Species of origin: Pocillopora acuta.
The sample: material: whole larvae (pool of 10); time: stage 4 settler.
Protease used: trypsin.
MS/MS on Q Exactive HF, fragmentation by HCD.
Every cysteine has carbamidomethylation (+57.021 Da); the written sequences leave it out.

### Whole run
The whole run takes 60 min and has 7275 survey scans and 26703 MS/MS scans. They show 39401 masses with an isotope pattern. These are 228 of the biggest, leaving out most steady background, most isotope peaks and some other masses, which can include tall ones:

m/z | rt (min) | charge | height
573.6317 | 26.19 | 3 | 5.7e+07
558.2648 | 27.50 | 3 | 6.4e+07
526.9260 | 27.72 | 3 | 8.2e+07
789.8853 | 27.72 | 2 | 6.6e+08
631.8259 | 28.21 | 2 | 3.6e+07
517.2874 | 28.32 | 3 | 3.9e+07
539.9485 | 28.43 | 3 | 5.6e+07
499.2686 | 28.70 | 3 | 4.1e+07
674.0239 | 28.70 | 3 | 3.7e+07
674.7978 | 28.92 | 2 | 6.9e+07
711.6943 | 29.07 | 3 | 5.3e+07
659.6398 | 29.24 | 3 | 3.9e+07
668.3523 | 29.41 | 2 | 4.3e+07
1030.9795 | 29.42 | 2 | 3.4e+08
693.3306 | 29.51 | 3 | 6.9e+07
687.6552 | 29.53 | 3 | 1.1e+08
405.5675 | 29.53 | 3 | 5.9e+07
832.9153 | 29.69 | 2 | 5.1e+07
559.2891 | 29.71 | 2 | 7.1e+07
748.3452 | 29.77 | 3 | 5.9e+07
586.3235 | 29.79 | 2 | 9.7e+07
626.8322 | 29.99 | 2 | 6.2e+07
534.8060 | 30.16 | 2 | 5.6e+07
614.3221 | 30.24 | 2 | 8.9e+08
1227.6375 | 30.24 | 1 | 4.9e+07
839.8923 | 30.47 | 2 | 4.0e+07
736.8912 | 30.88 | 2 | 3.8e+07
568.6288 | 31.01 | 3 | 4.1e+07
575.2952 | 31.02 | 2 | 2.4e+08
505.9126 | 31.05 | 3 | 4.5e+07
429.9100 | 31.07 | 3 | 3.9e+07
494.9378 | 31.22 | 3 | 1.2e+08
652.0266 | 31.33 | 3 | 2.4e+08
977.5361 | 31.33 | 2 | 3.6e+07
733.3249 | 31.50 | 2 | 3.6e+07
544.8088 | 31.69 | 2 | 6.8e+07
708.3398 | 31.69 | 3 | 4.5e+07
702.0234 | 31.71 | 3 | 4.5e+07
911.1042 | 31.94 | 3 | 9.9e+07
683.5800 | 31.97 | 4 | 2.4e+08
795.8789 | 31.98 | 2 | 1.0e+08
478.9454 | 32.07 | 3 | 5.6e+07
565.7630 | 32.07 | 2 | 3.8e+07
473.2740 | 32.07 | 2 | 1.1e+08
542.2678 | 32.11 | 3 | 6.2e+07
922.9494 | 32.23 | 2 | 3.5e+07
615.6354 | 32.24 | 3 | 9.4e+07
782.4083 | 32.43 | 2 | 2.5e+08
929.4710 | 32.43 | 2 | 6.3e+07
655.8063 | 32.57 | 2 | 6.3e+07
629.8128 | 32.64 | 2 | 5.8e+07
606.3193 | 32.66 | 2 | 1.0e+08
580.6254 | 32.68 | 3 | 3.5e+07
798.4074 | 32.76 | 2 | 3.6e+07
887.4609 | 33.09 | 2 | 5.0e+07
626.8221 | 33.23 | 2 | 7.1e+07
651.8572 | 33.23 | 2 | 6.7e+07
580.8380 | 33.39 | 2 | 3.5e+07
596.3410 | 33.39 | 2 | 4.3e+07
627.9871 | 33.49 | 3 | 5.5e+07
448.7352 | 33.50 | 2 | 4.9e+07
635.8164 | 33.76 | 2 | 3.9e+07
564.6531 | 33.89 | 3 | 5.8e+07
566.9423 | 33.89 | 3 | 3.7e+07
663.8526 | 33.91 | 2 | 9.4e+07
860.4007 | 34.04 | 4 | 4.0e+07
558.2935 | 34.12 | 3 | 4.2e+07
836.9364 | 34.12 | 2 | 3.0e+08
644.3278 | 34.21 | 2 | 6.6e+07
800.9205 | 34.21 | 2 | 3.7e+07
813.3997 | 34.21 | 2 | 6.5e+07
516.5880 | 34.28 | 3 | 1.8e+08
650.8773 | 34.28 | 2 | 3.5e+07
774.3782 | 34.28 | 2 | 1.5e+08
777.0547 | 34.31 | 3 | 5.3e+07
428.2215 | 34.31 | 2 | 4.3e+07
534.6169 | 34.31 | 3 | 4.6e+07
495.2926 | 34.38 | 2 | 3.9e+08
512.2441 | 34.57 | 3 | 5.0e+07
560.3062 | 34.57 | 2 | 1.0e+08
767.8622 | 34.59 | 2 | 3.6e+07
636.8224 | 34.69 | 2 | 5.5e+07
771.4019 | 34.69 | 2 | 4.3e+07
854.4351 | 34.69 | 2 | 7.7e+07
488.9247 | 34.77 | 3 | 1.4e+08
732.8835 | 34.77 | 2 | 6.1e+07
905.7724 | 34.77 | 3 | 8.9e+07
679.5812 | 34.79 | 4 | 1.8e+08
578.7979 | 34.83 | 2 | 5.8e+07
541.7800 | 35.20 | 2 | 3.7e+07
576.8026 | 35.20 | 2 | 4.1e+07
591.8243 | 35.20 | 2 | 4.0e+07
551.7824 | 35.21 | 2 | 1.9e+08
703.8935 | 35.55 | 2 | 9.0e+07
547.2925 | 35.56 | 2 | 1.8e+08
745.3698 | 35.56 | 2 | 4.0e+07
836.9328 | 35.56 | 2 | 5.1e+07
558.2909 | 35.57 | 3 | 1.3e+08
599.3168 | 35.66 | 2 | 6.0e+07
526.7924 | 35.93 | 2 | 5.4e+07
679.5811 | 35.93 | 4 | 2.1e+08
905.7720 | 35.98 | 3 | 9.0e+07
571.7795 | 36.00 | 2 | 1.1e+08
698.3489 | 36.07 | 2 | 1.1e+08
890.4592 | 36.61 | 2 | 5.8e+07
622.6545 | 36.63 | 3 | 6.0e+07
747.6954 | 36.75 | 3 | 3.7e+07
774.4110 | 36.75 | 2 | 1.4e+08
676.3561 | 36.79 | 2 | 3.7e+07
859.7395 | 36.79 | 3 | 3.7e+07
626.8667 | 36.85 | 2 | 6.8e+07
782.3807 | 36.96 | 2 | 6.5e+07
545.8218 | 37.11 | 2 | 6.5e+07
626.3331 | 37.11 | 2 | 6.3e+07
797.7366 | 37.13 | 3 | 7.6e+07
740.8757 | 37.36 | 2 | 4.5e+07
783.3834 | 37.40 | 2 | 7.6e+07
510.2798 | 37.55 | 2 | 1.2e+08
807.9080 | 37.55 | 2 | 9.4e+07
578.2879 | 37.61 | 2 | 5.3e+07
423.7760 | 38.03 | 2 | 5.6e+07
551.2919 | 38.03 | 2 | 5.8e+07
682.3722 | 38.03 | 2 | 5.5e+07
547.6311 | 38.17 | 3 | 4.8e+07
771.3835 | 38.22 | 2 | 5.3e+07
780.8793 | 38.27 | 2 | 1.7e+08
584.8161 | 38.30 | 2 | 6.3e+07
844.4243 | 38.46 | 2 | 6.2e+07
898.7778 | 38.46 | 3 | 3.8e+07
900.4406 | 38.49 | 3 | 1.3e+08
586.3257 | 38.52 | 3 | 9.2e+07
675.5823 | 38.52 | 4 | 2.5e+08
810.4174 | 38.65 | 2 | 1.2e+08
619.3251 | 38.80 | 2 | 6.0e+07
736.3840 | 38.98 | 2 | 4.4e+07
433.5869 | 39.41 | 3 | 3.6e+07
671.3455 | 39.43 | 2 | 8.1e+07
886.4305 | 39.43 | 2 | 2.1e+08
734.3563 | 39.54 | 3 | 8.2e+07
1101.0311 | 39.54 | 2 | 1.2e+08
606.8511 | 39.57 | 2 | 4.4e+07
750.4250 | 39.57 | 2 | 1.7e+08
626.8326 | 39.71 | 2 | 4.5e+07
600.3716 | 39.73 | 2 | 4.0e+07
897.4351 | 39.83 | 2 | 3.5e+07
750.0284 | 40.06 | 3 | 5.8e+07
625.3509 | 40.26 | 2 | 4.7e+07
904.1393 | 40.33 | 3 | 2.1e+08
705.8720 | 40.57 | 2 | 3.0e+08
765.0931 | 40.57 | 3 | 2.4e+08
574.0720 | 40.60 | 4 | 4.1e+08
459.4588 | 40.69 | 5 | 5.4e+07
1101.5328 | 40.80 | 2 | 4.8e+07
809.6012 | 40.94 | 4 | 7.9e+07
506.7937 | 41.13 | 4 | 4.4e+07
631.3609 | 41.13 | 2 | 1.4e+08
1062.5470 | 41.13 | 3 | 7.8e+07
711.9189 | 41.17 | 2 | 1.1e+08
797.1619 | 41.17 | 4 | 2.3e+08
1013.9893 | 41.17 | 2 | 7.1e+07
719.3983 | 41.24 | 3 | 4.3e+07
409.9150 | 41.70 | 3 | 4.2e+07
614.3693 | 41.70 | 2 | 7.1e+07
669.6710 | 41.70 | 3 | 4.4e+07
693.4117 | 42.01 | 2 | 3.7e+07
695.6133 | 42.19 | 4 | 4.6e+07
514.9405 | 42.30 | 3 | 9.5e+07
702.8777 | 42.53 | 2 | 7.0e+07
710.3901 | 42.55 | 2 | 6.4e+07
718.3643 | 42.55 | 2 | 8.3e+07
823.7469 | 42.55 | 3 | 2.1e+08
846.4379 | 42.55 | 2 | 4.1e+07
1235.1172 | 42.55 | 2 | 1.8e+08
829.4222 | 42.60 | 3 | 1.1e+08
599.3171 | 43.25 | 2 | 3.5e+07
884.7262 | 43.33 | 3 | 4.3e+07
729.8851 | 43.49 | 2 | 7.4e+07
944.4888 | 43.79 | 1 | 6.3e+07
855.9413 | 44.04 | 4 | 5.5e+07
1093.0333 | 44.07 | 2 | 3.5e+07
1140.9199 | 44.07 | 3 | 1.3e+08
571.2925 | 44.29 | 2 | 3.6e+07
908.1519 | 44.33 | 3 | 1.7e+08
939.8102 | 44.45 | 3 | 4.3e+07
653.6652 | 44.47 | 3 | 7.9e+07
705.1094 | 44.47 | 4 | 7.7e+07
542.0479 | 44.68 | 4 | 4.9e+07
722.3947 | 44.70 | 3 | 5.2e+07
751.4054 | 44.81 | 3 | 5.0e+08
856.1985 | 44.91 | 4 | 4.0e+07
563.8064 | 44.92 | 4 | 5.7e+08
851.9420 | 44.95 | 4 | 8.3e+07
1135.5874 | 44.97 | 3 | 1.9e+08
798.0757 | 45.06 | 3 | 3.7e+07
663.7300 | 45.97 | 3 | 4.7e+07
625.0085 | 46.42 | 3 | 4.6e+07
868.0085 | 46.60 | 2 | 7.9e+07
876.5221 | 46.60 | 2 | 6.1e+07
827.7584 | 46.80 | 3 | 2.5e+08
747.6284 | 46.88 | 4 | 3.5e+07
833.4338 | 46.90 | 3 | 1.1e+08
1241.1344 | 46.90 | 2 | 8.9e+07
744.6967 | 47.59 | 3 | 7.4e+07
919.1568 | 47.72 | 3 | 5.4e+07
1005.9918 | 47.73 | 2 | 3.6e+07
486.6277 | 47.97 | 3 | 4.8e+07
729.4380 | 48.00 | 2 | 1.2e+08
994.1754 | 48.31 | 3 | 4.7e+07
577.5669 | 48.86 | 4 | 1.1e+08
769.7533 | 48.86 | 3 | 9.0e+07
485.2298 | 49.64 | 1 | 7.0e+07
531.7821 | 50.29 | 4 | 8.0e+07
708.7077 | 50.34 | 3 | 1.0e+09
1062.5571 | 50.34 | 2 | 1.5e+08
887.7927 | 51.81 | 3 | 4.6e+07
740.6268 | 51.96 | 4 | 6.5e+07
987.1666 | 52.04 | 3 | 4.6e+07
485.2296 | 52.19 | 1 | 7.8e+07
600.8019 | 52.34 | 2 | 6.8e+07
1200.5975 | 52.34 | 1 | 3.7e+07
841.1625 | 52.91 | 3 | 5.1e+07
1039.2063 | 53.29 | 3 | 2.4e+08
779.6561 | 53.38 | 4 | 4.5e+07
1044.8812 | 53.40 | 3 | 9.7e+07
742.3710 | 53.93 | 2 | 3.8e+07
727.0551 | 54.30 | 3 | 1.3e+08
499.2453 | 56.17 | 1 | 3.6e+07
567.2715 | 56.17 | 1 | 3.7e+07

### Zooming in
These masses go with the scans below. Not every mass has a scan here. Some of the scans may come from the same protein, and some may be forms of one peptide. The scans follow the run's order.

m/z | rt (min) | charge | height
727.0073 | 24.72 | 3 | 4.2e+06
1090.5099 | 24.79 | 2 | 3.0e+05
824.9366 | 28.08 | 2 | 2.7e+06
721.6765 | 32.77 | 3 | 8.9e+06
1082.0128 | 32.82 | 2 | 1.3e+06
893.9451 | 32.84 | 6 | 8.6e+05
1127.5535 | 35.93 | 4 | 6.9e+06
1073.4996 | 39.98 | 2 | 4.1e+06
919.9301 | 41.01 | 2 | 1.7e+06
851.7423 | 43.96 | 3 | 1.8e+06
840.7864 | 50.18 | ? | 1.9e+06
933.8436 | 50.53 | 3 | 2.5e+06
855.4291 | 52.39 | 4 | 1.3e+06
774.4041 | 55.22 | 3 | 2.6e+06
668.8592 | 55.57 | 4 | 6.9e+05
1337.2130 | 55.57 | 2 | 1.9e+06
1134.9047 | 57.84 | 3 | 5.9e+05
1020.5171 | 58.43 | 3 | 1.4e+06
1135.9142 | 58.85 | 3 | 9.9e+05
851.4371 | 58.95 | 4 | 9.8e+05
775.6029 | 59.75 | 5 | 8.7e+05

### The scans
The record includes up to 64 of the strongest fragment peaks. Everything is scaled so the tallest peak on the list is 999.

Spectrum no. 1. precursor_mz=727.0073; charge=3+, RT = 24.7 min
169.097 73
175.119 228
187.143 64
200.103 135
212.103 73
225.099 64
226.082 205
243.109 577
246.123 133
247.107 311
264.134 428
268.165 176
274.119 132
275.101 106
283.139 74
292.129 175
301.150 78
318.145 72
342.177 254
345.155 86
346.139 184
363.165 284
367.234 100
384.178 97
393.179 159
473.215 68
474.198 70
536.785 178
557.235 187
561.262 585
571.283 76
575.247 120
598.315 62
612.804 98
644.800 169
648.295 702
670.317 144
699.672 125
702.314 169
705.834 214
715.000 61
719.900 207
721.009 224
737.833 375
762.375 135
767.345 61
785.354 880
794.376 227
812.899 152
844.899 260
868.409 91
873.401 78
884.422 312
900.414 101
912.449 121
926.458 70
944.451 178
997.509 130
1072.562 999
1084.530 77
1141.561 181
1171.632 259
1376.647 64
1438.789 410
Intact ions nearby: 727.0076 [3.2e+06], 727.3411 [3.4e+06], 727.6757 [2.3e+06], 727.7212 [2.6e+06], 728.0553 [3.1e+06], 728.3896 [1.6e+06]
Suggested sequence: QYAQTLADM[+15.9949]GSLVHSPSSDR
Confidence: high
Source protein: SCP domain-containing protein (pdam_00009152, A0A3M6U8N4, Pocillopora damicornis)
Peak labels: [(175.119, "y1"), (561.262, "y5"), (648.295, "y6"), (785.354, "y7"), (393.179, "y7++"), (884.422, "y8"), (997.509, "y9"), (1084.530, "y10"), (1141.561, "y11"), (571.283, "y11++"), (644.800, "y12++"), (702.314, "y13++"), (737.833, "y14++"), (794.376, "y15++"), (844.899, "y16++"), (944.451, "y18++"), (292.129, "b2"), (363.165, "b3"), (767.345, "y7-H2O"), (384.178, "y7-H2O++"), (612.804, "y12-CH4SO++"), (670.317, "y13-CH4SO++"), (705.834, "y14-CH4SO++"), (762.375, "y15-CH4SO++"), (812.899, "y16-CH4SO++"), (900.414, "y17-NH3++"), (912.449, "y18-CH4SO++"), (274.119, "b2-H2O"), (275.101, "b2-NH3"), (345.155, "b3-H2O"), (346.139, "b3-NH3"), (473.215, "b4-H2O"), (474.198, "b4-NH3"), (575.247, "b5-NH3"), (1376.647, "b13-H2O"), (264.134, "a2"), (721.009, "precursor-H2O+++"), (200.103, "internal-AQ"), (225.099, "internal-HS"), (283.139, "internal-AQT-H2O"), (301.150, "internal-AQT")]

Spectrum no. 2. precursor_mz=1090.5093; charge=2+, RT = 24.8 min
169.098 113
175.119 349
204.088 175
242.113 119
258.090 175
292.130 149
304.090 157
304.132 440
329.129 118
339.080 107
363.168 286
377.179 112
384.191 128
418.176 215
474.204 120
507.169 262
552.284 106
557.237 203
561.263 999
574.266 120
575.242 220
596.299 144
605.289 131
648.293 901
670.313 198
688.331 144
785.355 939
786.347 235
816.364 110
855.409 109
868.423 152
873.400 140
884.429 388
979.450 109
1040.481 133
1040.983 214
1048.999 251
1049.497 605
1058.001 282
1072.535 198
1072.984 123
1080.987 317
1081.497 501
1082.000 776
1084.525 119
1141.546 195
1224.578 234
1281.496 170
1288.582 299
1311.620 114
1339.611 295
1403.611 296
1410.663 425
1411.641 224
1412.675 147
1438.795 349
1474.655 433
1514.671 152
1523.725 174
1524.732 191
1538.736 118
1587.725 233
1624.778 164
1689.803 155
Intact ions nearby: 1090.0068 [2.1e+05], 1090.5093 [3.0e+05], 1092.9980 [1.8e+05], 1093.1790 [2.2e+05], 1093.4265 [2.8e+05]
Suggested sequence: QYAQTLADM[+15.9949]GSLVHSPSSDR with an M+1 precursor
Confidence: high
Source protein: SCP domain-containing protein (pdam_00009152, A0A3M6U8N4, Pocillopora damicornis)
Peak labels: [(175.119, "y1"), (377.179, "y3"), (561.263, "y5"), (648.293, "y6"), (785.355, "y7"), (884.429, "y8"), (1084.525, "y10"), (1141.546, "y11"), (1288.582, "y12"), (1403.611, "y13"), (1474.655, "y14"), (1587.725, "y15"), (292.130, "b2"), (363.168, "b3"), (1410.663, "y14-CH4SO"), (474.204, "b4-NH3"), (574.266, "b5-H2O"), (575.242, "b5-NH3"), (688.331, "b6-NH3"), (873.400, "b8-H2O"), (1514.671, "b14-NH3"), (1058.001, "precursor-CH4SO++"), (1080.987, "precursor-H2O++"), (1081.497, "precursor-NH3++"), (1082.000, "precursor-NH3++ M+1")]

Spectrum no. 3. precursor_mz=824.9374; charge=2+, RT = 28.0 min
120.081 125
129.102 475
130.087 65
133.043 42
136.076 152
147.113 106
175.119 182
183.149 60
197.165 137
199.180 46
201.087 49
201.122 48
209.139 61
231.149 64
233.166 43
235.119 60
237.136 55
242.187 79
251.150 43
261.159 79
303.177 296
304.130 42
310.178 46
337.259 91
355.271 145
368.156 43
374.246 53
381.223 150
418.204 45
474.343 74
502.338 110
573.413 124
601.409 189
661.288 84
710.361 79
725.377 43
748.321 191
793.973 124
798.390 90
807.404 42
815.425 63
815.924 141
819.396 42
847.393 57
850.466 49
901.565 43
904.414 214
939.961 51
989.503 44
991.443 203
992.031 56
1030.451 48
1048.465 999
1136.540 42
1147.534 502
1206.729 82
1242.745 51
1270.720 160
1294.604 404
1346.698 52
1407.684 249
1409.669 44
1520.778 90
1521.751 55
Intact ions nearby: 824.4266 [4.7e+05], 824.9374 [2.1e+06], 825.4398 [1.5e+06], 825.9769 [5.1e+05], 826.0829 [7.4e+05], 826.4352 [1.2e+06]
Suggested sequence: KLLFVGSGVSGGEDGAR
Confidence: high
Source protein: 6-phosphogluconate dehydrogenase, decarboxylating (PMEA_00016670, A0AAU9VSZ5, Pocillopora meandrina)
Peak labels: [(175.119, "y1"), (303.177, "y3"), (418.204, "y4"), (661.288, "y7"), (748.321, "y8"), (847.393, "y9"), (904.414, "y10"), (991.443, "y11"), (1048.465, "y12"), (1147.534, "y13"), (1294.604, "y14"), (1407.684, "y15"), (1520.778, "y16"), (242.187, "b2"), (355.271, "b3"), (502.338, "b4"), (601.409, "b5"), (1346.698, "b14"), (1030.451, "y12-H2O"), (337.259, "b3-H2O"), (474.343, "a4"), (573.413, "a5"), (815.924, "precursor-H2O++"), (233.166, "internal-LF-CO"), (261.159, "internal-LF"), (374.246, "internal-LLF"), (120.081, "immonium F")]

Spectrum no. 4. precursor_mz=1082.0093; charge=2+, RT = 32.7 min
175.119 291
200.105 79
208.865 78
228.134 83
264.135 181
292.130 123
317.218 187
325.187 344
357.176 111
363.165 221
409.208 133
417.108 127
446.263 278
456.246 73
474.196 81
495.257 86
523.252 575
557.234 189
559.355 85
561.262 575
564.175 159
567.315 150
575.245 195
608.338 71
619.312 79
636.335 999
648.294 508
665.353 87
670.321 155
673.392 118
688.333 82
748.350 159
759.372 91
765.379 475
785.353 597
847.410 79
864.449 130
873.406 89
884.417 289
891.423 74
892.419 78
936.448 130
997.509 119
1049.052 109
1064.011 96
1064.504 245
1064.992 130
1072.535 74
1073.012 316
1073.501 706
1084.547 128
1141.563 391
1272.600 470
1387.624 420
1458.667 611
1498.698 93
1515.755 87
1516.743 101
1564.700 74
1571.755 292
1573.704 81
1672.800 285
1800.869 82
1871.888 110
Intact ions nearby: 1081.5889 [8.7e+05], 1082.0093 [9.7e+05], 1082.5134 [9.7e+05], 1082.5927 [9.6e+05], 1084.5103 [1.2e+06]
Compared with scan 1, the neutral mass is about 16.00 Da lighter. Shared peaks include that scan's y1, y5, y6, y7, y8, y9, y10 and y11. Moved by the same mass, divided by the ion's charge: that scan's y18++ to 936.448.
Suggested sequence: QYAQTLADMGSLVHSPSSDR
Confidence: high
Source protein: SCP domain-containing protein (pdam_00009152, A0A3M6U8N4, Pocillopora damicornis)
Peak labels: [(175.119, "y1"), (561.262, "y5"), (648.294, "y6"), (785.353, "y7"), (884.417, "y8"), (997.509, "y9"), (1084.547, "y10"), (1141.563, "y11"), (1272.600, "y12"), (1387.624, "y13"), (1458.667, "y14"), (1571.755, "y15"), (1672.800, "y16"), (1800.869, "y17"), (1871.888, "y18"), (936.448, "y18++"), (292.130, "b2"), (363.165, "b3"), (891.423, "b8"), (892.419, "y17-NH3++"), (474.196, "b4-NH3"), (575.245, "b5-NH3"), (688.333, "b6-NH3"), (759.372, "b7-NH3"), (873.406, "b8-H2O"), (1498.698, "b14-NH3"), (264.135, "a2"), (1073.012, "precursor-H2O++"), (1073.501, "precursor-NH3++"), (200.105, "internal-AQ")]

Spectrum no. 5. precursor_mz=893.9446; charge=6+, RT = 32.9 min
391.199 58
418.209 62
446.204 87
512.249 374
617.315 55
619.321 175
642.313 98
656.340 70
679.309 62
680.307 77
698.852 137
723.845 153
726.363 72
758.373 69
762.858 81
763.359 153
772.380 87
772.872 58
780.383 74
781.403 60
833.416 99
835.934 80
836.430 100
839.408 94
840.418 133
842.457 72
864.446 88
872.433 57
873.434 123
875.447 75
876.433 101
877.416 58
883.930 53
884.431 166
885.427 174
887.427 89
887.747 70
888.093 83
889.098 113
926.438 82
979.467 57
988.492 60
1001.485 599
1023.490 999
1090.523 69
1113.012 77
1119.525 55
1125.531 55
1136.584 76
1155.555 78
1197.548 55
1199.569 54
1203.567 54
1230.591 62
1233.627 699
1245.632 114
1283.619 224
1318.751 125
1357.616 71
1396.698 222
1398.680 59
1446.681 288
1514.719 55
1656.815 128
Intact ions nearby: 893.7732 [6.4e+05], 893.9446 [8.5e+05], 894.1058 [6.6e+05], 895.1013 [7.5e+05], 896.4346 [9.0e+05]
Suggested sequence: unidentified

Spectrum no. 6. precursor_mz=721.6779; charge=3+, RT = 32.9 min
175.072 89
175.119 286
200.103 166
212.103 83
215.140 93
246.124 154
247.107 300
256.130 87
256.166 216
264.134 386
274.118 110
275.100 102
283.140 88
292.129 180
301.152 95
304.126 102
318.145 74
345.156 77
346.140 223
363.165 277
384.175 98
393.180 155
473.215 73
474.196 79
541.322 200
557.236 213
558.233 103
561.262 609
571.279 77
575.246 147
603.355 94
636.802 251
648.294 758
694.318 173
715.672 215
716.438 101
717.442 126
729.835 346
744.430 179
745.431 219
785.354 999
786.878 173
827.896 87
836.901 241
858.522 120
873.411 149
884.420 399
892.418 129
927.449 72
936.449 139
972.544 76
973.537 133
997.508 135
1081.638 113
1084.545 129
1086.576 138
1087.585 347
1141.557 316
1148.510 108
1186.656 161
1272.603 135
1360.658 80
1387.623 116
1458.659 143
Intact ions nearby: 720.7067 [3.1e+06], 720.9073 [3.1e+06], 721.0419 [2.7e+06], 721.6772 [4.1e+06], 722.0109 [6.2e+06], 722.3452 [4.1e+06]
Same neutral mass as scan 4, at another charge and at about the same time. Recurring here: that scan's y8, y9, y10, y11, y12, y13, y14 and y18++.
Suggested sequence: QYAQTLADMGSLVHSPSSDR
Confidence: high
Source protein: SCP domain-containing protein (pdam_00009152, A0A3M6U8N4, Pocillopora damicornis)
Peak labels: [(175.119, "y1"), (561.262, "y5"), (648.294, "y6"), (785.354, "y7"), (393.180, "y7++"), (884.420, "y8"), (997.508, "y9"), (1084.545, "y10"), (1141.557, "y11"), (571.279, "y11++"), (1272.603, "y12"), (636.802, "y12++"), (1387.623, "y13"), (694.318, "y13++"), (1458.659, "y14"), (729.835, "y14++"), (836.901, "y16++"), (936.449, "y18++"), (292.129, "b2"), (363.165, "b3"), (384.175, "y7-H2O++"), (827.896, "y16-H2O++"), (892.418, "y17-NH3++"), (927.449, "y18-H2O++"), (274.118, "b2-H2O"), (275.100, "b2-NH3"), (345.156, "b3-H2O"), (346.140, "b3-NH3"), (473.215, "b4-H2O"), (474.196, "b4-NH3"), (575.246, "b5-NH3"), (873.411, "b8-H2O"), (1148.510, "b11-H2O"), (1360.658, "b13-H2O"), (264.134, "a2"), (715.672, "precursor-H2O+++"), (175.072, "internal-SS"), (200.103, "internal-AQ"), (215.140, "internal-TL"), (283.140, "internal-AQT-H2O"), (301.152, "internal-AQT")]

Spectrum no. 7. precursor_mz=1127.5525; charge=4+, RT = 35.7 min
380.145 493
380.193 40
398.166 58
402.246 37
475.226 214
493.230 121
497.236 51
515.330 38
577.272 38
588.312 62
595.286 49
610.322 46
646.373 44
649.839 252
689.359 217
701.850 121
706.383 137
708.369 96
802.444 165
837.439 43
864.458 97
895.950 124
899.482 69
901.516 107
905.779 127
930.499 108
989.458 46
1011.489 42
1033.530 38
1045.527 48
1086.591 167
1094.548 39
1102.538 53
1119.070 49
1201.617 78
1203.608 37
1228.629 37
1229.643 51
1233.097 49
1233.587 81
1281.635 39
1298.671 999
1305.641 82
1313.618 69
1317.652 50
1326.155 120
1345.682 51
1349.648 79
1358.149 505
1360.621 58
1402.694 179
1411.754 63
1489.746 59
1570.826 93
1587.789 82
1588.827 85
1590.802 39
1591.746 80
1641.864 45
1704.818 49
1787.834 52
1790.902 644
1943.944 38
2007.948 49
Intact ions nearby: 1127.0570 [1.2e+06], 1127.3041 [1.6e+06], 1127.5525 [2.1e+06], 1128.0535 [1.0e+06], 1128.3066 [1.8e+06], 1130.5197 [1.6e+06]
Suggested sequence: no peptide assigned

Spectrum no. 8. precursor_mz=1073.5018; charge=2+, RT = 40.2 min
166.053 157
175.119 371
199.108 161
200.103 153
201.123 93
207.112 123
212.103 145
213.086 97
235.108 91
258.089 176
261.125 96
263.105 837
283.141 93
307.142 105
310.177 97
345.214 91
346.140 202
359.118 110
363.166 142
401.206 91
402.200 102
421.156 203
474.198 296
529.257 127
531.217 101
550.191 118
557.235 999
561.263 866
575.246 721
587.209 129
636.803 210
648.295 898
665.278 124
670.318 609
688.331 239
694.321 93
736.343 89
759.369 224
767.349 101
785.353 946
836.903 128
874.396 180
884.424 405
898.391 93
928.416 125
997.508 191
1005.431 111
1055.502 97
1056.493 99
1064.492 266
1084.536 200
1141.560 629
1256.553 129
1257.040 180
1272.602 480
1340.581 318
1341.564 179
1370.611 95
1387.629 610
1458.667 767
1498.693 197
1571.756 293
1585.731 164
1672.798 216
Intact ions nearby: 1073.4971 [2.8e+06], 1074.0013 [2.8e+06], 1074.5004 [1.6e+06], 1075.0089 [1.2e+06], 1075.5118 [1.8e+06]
Relative to scan 4, this peptide measures about 17.01 Da lighter. The peaks in common include scan 4's y9, y10, y11, y12, y13, y14, y15 and y16. Shifted by that mass: scan 4's b8 to 874.396.
Suggested sequence: [-17.0265]-QYAQTLADMGSLVHSPSSDR
Confidence: high
Source protein: SCP domain-containing protein (pdam_00009152, A0A3M6U8N4, Pocillopora damicornis)
Peak labels: [(175.119, "y1"), (561.263, "y5"), (648.295, "y6"), (785.353, "y7"), (884.424, "y8"), (997.508, "y9"), (1084.536, "y10"), (1141.560, "y11"), (1272.602, "y12"), (636.803, "y12++"), (1387.629, "y13"), (694.321, "y13++"), (1458.667, "y14"), (1571.756, "y15"), (1672.798, "y16"), (836.903, "y16++"), (346.140, "b3"), (474.198, "b4"), (575.246, "b5"), (688.331, "b6"), (759.369, "b7"), (874.396, "b8"), (1005.431, "b9"), (1498.693, "b14"), (1585.731, "b15"), (767.349, "y7-H2O"), (1370.611, "y13-NH3"), (557.235, "b5-H2O"), (670.318, "b6-H2O"), (1064.492, "precursor-H2O++"), (200.103, "internal-AQ"), (201.123, "internal-SL"), (207.112, "internal-YA-CO"), (235.108, "internal-YA"), (363.166, "internal-YAQ"), (401.206, "internal-TLAD")]

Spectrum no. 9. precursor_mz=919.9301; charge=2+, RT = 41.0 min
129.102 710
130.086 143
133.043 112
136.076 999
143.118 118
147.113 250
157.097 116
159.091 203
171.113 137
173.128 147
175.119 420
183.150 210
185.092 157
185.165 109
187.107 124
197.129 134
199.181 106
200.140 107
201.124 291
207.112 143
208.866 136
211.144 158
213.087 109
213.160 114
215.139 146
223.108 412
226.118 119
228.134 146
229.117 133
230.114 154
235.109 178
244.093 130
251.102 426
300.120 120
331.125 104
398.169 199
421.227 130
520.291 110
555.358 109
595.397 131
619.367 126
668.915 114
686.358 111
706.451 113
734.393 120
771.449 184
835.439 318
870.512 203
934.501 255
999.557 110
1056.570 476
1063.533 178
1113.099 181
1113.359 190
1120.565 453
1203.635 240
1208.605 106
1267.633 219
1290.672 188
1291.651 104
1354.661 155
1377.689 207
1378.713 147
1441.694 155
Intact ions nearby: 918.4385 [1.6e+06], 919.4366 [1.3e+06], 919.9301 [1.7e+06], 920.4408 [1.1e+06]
Suggested sequence: SYFSSFGEVTDVVVM[+15.9949]R
Confidence: fairly high
Source protein: RRM domain-containing protein (PMEA_00007625, A0AAU9WL45, Pocillopora meandrina)
Peak labels: [(175.119, "y1"), (421.227, "y3"), (520.291, "y4"), (619.367, "y5"), (734.393, "y6"), (835.439, "y7"), (934.501, "y8"), (1063.533, "y9"), (1120.565, "y10"), (1267.633, "y11"), (1354.661, "y12"), (1441.694, "y13"), (251.102, "b2"), (398.169, "b3"), (555.358, "y5-CH4SO"), (1056.570, "y10-CH4SO"), (1203.635, "y11-CH4SO"), (1290.672, "y12-CH4SO"), (223.108, "a2"), (136.076, "immonium Y")]

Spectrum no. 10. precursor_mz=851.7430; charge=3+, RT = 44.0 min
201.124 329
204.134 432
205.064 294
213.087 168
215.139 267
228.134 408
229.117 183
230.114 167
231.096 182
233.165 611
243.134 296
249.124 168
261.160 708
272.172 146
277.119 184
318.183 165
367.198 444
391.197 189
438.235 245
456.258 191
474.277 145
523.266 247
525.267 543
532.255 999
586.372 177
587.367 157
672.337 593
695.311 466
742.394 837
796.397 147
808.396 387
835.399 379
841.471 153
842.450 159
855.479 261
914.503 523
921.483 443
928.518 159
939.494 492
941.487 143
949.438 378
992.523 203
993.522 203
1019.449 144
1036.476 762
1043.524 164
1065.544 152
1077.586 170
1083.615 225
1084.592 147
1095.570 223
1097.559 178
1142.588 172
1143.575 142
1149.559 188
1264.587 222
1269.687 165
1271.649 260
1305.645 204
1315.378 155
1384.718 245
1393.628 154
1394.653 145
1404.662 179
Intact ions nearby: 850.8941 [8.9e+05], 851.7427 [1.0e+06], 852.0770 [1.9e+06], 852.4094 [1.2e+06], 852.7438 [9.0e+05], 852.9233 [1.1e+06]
Suggested sequence: IFVGGIANGTTEEDLSNYFSAYGK
Confidence: high
Source protein: RRM domain-containing protein (PMEA_00007625, A0AAU9WL45, Pocillopora meandrina)
Peak labels: [(204.134, "y2"), (367.198, "y3"), (438.235, "y4"), (525.267, "y5"), (672.337, "y6"), (835.399, "y7"), (949.438, "y8"), (1036.476, "y9"), (1149.559, "y10"), (1264.587, "y11"), (1393.628, "y12"), (261.160, "b2"), (1404.662, "b14"), (1019.449, "y9-NH3"), (456.258, "b5-H2O"), (1142.588, "b12-H2O"), (1143.575, "b12-NH3"), (233.165, "a2"), (228.134, "internal-GGI")]

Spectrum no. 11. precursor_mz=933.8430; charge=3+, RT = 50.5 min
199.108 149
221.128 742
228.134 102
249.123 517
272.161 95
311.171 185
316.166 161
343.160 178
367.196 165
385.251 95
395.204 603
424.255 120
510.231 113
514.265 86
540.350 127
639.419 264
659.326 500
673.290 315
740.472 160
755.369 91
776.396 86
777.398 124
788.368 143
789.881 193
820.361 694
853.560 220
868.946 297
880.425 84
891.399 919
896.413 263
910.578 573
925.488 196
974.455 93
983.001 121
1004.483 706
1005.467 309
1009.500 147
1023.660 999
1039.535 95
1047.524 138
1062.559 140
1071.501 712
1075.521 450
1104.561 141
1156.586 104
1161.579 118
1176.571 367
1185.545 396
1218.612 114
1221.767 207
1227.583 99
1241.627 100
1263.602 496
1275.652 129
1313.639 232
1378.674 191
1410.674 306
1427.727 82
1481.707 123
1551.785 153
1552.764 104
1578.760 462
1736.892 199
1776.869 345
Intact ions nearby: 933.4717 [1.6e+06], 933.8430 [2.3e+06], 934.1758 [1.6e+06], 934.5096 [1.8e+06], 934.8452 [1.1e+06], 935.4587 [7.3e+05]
Suggested sequence: KVVAAAVTLGIPTPAFSTALAFYDGYR
Confidence: high
Source protein: 6-phosphogluconate dehydrogenase, decarboxylating (PMEA_00016670, A0AAU9VSZ5, Pocillopora meandrina)
Peak labels: [(395.204, "y3"), (510.231, "y4"), (673.290, "y5"), (820.361, "y6"), (891.399, "y7"), (1004.483, "y8"), (1075.521, "y9"), (1176.571, "y10"), (1263.602, "y11"), (1410.674, "y12"), (1481.707, "y13"), (1578.760, "y14"), (789.881, "y14++"), (1776.869, "y16"), (540.350, "b6"), (639.419, "b7"), (740.472, "b8"), (853.560, "b9"), (910.578, "b10"), (1023.660, "b11"), (1221.767, "b13"), (880.425, "y16-NH3++"), (199.108, "internal-PT"), (272.161, "internal-AVT"), (316.166, "internal-PAF"), (367.196, "internal-PTPA"), (514.265, "internal-PTPAF")]
Probable second peptide in the scan: TFLNDLEDLPVNIKNPWEPNSWR [z=3] - b2 249.123, y5 659.326, y6 788.368, y7 974.455, y8 1071.501, y9 1185.545, y10 1313.639, y14 1736.892

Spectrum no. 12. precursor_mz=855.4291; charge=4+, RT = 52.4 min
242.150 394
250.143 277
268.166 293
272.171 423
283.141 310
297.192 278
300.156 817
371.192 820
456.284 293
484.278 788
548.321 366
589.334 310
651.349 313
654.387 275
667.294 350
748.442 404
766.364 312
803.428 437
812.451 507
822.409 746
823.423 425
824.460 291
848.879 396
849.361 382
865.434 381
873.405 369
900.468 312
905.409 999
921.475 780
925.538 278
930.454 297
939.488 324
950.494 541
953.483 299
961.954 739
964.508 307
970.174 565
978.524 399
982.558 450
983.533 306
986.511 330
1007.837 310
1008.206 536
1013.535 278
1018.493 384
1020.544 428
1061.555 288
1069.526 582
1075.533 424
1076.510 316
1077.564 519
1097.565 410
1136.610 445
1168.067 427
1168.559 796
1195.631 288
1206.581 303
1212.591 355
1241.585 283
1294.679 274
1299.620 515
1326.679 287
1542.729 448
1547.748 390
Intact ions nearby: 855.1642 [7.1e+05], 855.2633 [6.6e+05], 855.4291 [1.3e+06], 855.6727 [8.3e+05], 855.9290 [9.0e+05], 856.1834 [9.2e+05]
Suggested sequence: ADIALIGLAVM[+15.9949]GQNLILNM[+15.9949]NDHGFVVCAFNR
Confidence: high
Source protein: 6-phosphogluconate dehydrogenase, decarboxylating (PMEA_00016670, A0AAU9VSZ5, Pocillopora meandrina)
Peak labels: [(667.294, "y5"), (766.364, "y6"), (865.434, "y7"), (1069.526, "y9"), (1206.581, "y10"), (848.879, "y14++"), (905.409, "y15++"), (961.954, "y16++"), (1018.493, "y17++"), (1075.533, "y18++"), (1168.067, "y20++"), (1241.585, "y21++"), (300.156, "b3"), (371.192, "b4"), (484.278, "b5"), (654.387, "b7"), (456.284, "a5"), (242.150, "internal-GLA"), (1168.559, "y20++ M+1")]

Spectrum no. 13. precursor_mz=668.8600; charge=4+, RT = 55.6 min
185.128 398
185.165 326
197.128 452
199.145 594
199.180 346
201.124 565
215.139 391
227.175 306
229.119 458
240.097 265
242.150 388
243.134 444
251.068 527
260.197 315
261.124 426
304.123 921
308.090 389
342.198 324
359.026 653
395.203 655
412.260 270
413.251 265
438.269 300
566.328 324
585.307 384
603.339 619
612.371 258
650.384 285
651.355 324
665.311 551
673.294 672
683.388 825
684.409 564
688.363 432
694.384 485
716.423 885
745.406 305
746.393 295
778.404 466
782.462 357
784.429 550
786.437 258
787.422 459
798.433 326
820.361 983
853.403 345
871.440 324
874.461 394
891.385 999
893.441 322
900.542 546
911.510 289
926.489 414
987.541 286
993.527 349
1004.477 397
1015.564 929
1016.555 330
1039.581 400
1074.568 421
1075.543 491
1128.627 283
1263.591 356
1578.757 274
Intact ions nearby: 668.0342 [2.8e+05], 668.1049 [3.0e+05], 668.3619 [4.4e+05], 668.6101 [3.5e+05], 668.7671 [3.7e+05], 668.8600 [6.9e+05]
Suggested sequence: VVAAAVTLGIPTPAFSTALAFYDGYR with an M+1 precursor
Confidence: fairly high
Source protein: 6-phosphogluconate dehydrogenase, decarboxylating (PMEA_00016670, A0AAU9VSZ5, Pocillopora meandrina)
Peak labels: [(395.203, "y3"), (673.294, "y5"), (820.361, "y6"), (891.385, "y7"), (1004.477, "y8"), (1263.591, "y11"), (1578.757, "y14"), (199.145, "b2"), (412.260, "b5"), (612.371, "b7"), (782.462, "b9"), (242.150, "internal-VAA")]

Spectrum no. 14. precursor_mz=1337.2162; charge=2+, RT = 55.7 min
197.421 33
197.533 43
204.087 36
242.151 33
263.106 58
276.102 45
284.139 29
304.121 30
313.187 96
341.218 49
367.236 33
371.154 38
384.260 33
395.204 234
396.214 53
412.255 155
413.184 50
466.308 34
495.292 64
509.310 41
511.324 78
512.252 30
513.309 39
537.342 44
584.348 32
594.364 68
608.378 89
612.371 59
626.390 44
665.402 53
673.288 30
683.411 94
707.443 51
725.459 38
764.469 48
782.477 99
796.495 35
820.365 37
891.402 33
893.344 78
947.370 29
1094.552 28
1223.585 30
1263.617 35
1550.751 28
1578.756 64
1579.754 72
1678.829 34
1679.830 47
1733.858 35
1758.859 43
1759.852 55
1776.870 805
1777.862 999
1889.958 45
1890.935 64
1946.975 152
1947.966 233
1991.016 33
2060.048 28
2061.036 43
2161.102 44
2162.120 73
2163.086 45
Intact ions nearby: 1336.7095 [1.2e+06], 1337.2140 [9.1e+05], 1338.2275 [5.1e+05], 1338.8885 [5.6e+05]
Suggested sequence: VVAAAVTLGIPTPAFSTALAFYDGYR with an M+2 precursor
Confidence: high
Source protein: 6-phosphogluconate dehydrogenase, decarboxylating (PMEA_00016670, A0AAU9VSZ5, Pocillopora meandrina)
Peak labels: [(395.204, "y3"), (673.288, "y5"), (820.365, "y6"), (891.402, "y7"), (1263.617, "y11"), (1578.756, "y14"), (1679.830, "y15"), (1776.870, "y16"), (1889.958, "y17"), (1946.975, "y18"), (2060.048, "y19"), (2161.102, "y20"), (341.218, "b4"), (412.255, "b5"), (511.324, "b6"), (612.371, "b7"), (725.459, "b8"), (782.477, "b9"), (1758.859, "y16-H2O"), (1759.852, "y16-NH3"), (594.364, "b7-H2O"), (707.443, "b8-H2O"), (764.469, "b9-H2O"), (384.260, "a5"), (242.151, "internal-VAA"), (313.187, "internal-VAAA"), (1579.754, "y14 M+1"), (1777.862, "y16 M+1"), (1947.966, "y18 M+1"), (2061.036, "y19 M+1"), (2162.120, "y20 M+1")]

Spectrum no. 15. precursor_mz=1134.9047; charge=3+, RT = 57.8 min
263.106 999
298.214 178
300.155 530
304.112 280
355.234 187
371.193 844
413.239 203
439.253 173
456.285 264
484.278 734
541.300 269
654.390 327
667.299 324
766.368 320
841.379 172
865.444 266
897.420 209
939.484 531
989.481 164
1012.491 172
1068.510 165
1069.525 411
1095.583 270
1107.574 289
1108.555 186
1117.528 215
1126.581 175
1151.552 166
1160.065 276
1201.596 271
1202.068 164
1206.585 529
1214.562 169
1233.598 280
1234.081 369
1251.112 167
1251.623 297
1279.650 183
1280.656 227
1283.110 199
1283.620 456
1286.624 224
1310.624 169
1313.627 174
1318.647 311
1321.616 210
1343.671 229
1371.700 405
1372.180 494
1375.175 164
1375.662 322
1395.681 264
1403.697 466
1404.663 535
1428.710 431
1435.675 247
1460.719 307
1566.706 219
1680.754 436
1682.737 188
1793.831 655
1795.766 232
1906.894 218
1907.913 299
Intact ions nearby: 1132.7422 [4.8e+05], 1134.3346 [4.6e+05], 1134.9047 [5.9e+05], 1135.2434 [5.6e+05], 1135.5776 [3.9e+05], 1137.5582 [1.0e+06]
Relative to scan 12, this peptide measures about 16.00 Da lighter. Shared peaks include that scan's b4, b5, b7, y5, y6, y7, y9 and y10. Shifted by that mass, divided by the ion's charge: that scan's y15++ to 897.420, y20++ to 1160.065, y21++ to 1233.598.
Suggested sequence: ADIALIGLAVM[+15.9949]GQNLILNMNDHGFVVCAFNR
Confidence: high
Source protein: 6-phosphogluconate dehydrogenase, decarboxylating (PMEA_00016670, A0AAU9VSZ5, Pocillopora meandrina)
Peak labels: [(667.299, "y5"), (766.368, "y6"), (865.444, "y7"), (1012.491, "y8"), (1069.525, "y9"), (1206.585, "y10"), (1321.616, "y11"), (1435.675, "y12"), (1566.706, "y13"), (1680.754, "y14"), (1793.831, "y15"), (897.420, "y15++"), (1906.894, "y16"), (1160.065, "y20++"), (1233.598, "y21++"), (1283.110, "y22++"), (1318.647, "y23++"), (1375.175, "y24++"), (1403.697, "y25++"), (300.155, "b3"), (371.193, "b4"), (484.278, "b5"), (654.390, "b7"), (1151.552, "y20-NH3++"), (1251.112, "y22-CH4SO++"), (456.285, "a5"), (298.214, "internal-IAL"), (355.234, "internal-ALIG"), (413.239, "internal-DIAL"), (1251.623, "y22-CH4SO++ M+1"), (1283.620, "y22++ M+1"), (1907.913, "y16 M+1")]

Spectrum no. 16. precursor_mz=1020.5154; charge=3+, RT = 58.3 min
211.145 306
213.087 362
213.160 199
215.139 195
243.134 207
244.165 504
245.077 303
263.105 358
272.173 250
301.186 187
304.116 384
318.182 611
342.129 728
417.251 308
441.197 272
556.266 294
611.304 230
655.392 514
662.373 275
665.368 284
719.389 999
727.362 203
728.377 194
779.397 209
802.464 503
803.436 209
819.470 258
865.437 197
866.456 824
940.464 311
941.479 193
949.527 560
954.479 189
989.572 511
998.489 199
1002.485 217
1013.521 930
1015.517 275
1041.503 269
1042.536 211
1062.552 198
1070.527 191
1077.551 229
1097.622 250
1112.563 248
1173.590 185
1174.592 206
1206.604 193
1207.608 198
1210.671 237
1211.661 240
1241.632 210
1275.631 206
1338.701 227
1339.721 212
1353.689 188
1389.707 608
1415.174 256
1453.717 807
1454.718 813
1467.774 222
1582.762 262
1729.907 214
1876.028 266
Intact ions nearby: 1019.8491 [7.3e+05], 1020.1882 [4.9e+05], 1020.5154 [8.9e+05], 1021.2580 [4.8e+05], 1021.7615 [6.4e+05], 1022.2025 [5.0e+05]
Suggested sequence: GIFVFTPDPTVTSIEPDEVFFGGGLM[+15.9949]LR with an M+2 precursor
Confidence: fairly high
Source protein: Sema domain-containing protein (pdam_00005477, A0A3M6TAE9, Pocillopora damicornis)
Peak labels: [(662.373, "y6"), (719.389, "y7"), (866.456, "y8"), (1013.521, "y9"), (1241.632, "y11"), (1453.717, "y13"), (727.362, "y13++"), (1582.762, "y14"), (318.182, "b3"), (417.251, "b4"), (665.368, "b6"), (655.392, "y7-CH4SO"), (802.464, "y8-CH4SO"), (949.527, "y9-CH4SO"), (342.129, "internal-EPD"), (441.197, "internal-PDEV"), (611.304, "internal-PDPTVT"), (1454.718, "y13 M+1")]

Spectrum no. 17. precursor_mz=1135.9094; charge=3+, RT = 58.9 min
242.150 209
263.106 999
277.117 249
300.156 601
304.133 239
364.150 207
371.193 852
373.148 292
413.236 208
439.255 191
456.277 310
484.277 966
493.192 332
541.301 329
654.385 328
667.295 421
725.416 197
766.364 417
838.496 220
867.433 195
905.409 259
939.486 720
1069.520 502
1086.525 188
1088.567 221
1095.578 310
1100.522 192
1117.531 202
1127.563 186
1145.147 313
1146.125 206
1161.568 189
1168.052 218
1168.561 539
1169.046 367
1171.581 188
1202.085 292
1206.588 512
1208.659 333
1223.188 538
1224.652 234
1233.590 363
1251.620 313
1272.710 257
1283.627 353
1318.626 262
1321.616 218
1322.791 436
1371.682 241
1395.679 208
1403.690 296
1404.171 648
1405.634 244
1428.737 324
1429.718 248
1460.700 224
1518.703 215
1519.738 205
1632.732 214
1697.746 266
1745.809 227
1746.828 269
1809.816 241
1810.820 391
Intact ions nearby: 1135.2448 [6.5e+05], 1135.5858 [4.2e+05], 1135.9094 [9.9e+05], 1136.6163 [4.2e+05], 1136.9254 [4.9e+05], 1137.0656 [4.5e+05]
Suggested sequence: ADIALIGLAVMGQNLILNM[+15.9949]NDHGFVVCAFNR with an M+3 precursor
Confidence: fairly high
Source protein: 6-phosphogluconate dehydrogenase, decarboxylating (PMEA_00016670, A0AAU9VSZ5, Pocillopora meandrina)
Peak labels: [(667.295, "y5"), (766.364, "y6"), (1069.520, "y9"), (1206.588, "y10"), (1321.616, "y11"), (1809.816, "y15"), (905.409, "y15++"), (1168.052, "y20++"), (1233.590, "y21++"), (1318.626, "y23++"), (1403.690, "y25++"), (300.156, "b3"), (371.193, "b4"), (484.277, "b5"), (654.385, "b7"), (838.496, "b9"), (1632.732, "y14-CH4SO"), (1745.809, "y15-CH4SO"), (1371.682, "y25-CH4SO++"), (242.150, "internal-GLA"), (413.236, "internal-DIAL"), (1168.561, "y20++ M+1"), (1810.820, "y15 M+1")]

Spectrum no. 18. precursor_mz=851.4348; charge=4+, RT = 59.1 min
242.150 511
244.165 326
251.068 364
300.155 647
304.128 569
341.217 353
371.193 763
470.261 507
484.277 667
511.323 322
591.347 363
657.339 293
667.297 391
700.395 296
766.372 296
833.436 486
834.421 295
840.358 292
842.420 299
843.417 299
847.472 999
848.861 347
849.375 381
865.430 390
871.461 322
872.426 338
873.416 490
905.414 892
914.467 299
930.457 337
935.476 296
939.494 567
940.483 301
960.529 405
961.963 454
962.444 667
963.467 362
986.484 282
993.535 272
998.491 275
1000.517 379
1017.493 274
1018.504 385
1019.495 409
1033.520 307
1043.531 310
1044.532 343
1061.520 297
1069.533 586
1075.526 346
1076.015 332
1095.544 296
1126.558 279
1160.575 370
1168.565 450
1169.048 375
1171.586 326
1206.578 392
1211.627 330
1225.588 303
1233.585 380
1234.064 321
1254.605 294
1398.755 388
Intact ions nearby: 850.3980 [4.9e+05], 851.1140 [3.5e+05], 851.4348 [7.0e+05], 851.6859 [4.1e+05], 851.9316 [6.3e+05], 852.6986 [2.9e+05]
Same neutral mass as scan 15, at another charge. A modification may sit on another residue here, which would move the fragments between the two sites. The peaks in common include that scan's b4, b5, y5, y6, y7, y9, y10 and y21++.
Suggested sequence: ADIALIGLAVMGQNLILNM[+15.9949]NDHGFVVCAFNR
Confidence: fairly high
Source protein: 6-phosphogluconate dehydrogenase, decarboxylating (PMEA_00016670, A0AAU9VSZ5, Pocillopora meandrina)
Peak labels: [(667.297, "y5"), (766.372, "y6"), (865.430, "y7"), (1069.533, "y9"), (1206.578, "y10"), (848.861, "y14++"), (905.414, "y15++"), (961.963, "y16++"), (1018.504, "y17++"), (1075.526, "y18++"), (1233.585, "y21++"), (300.155, "b3"), (371.193, "b4"), (484.277, "b5"), (840.358, "y14-NH3++"), (873.416, "y15-CH4SO++"), (242.150, "internal-GLA"), (341.217, "internal-NLI")]

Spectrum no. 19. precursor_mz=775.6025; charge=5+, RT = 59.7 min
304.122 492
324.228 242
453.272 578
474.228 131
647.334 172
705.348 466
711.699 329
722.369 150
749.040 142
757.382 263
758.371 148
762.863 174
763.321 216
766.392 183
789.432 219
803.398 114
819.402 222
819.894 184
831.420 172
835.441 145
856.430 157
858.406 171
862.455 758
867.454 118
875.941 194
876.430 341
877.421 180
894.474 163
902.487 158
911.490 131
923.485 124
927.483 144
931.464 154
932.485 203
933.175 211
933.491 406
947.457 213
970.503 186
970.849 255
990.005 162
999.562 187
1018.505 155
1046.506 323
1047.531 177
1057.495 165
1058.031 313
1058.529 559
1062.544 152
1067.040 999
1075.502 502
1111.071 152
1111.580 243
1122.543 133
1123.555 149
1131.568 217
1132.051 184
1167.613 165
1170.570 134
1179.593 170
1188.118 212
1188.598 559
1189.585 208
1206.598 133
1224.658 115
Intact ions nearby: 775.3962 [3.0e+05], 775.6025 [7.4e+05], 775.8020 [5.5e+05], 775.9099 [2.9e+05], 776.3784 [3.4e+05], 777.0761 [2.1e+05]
Suggested sequence: AGSAVDDFIAQLVPLLEPGDIIIDGGNSEYRDSIRR with an M+2 precursor
Confidence: fairly high
Source protein: 6-phosphogluconate dehydrogenase, decarboxylating (PMEA_00016670, A0AAU9VSZ5, Pocillopora meandrina)
Peak labels: [(705.348, "y12++"), (762.863, "y13++"), (819.402, "y14++"), (875.941, "y15++"), (932.485, "y16++"), (990.005, "y17++"), (1018.505, "y18++"), (1067.040, "y19++"), (711.699, "y19+++"), (1131.568, "y20++"), (1188.118, "y21++"), (862.455, "y23+++"), (933.175, "y25+++"), (763.321, "b8"), (947.457, "b10"), (1075.502, "b11"), (1188.598, "b12"), (923.485, "y16-H2O++"), (1058.031, "y19-H2O++"), (1058.529, "y19-NH3++"), (1122.543, "y20-H2O++"), (1179.593, "y21-NH3++"), (858.406, "b9-H2O"), (1057.495, "b11-H2O"), (1170.570, "b12-H2O"), (324.228, "internal-PLL"), (453.272, "internal-PLLE")]

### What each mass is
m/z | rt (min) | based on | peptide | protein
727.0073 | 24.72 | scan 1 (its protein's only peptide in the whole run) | QYAQTLADM[+15.9949]GSLVHSPSSDR | SCP domain-containing protein (A0A3M6U8N4) (rests on one peptide)
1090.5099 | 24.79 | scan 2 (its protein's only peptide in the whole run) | QYAQTLADM[+15.9949]GSLVHSPSSDR with an M+1 precursor | SCP domain-containing protein (A0A3M6U8N4) (rests on one peptide)
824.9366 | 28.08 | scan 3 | KLLFVGSGVSGGEDGAR | 6-phosphogluconate dehydrogenase, decarboxylating (A0AAU9VSZ5)
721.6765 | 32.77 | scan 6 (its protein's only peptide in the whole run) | QYAQTLADMGSLVHSPSSDR | SCP domain-containing protein (A0A3M6U8N4) (rests on one peptide)
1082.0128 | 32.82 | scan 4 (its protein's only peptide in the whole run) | QYAQTLADMGSLVHSPSSDR | SCP domain-containing protein (A0A3M6U8N4) (rests on one peptide)
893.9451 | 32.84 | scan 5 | unknown | -
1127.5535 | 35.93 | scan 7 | unknown | -
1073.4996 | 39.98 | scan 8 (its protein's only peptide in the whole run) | [-17.0265]-QYAQTLADMGSLVHSPSSDR | SCP domain-containing protein (A0A3M6U8N4) (rests on one peptide)
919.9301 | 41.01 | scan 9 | SYFSSFGEVTDVVVM[+15.9949]R | RRM domain-containing protein (A0AAU9WL45)
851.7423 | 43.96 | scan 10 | IFVGGIANGTTEEDLSNYFSAYGK | RRM domain-containing protein (A0AAU9WL45)
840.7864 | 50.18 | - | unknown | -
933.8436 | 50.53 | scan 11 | KVVAAAVTLGIPTPAFSTALAFYDGYR | 6-phosphogluconate dehydrogenase, decarboxylating (A0AAU9VSZ5)
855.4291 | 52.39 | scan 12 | ADIALIGLAVM[+15.9949]GQNLILNM[+15.9949]NDHGFVVCAFNR | 6-phosphogluconate dehydrogenase, decarboxylating (A0AAU9VSZ5)
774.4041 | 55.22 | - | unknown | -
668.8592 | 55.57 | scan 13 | VVAAAVTLGIPTPAFSTALAFYDGYR with an M+1 precursor | 6-phosphogluconate dehydrogenase, decarboxylating (A0AAU9VSZ5)
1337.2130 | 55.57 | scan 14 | VVAAAVTLGIPTPAFSTALAFYDGYR with an M+2 precursor | 6-phosphogluconate dehydrogenase, decarboxylating (A0AAU9VSZ5)
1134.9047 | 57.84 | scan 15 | ADIALIGLAVM[+15.9949]GQNLILNMNDHGFVVCAFNR | 6-phosphogluconate dehydrogenase, decarboxylating (A0AAU9VSZ5)
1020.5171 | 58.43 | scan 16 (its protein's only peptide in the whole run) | GIFVFTPDPTVTSIEPDEVFFGGGLM[+15.9949]LR with an M+2 precursor | Sema domain-containing protein (A0A3M6TAE9) (rests on one peptide)
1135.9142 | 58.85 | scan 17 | ADIALIGLAVMGQNLILNM[+15.9949]NDHGFVVCAFNR with an M+3 precursor | 6-phosphogluconate dehydrogenase, decarboxylating (A0AAU9VSZ5)
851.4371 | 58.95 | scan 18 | ADIALIGLAVMGQNLILNM[+15.9949]NDHGFVVCAFNR | 6-phosphogluconate dehydrogenase, decarboxylating (A0AAU9VSZ5)
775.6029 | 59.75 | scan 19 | AGSAVDDFIAQLVPLLEPGDIIIDGGNSEYRDSIRR with an M+2 precursor | 6-phosphogluconate dehydrogenase, decarboxylating (A0AAU9VSZ5)

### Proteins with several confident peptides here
- Scans 3, 11, 12, 13, 14, 15, 17, 18 and 19: 5 peptides of 6-phosphogluconate dehydrogenase, decarboxylating (PMEA_00016670, A0AAU9VSZ5, Pocillopora meandrina). These scans cover residues 22-52, 95-130, 138-154 and 425-451 of its 590 residues.
- Scans 9 and 10: 2 peptides of RRM domain-containing protein (PMEA_00007625, A0AAU9WL45, Pocillopora meandrina). These scans cover residues 30-45 and 112-135 of its 421 residues.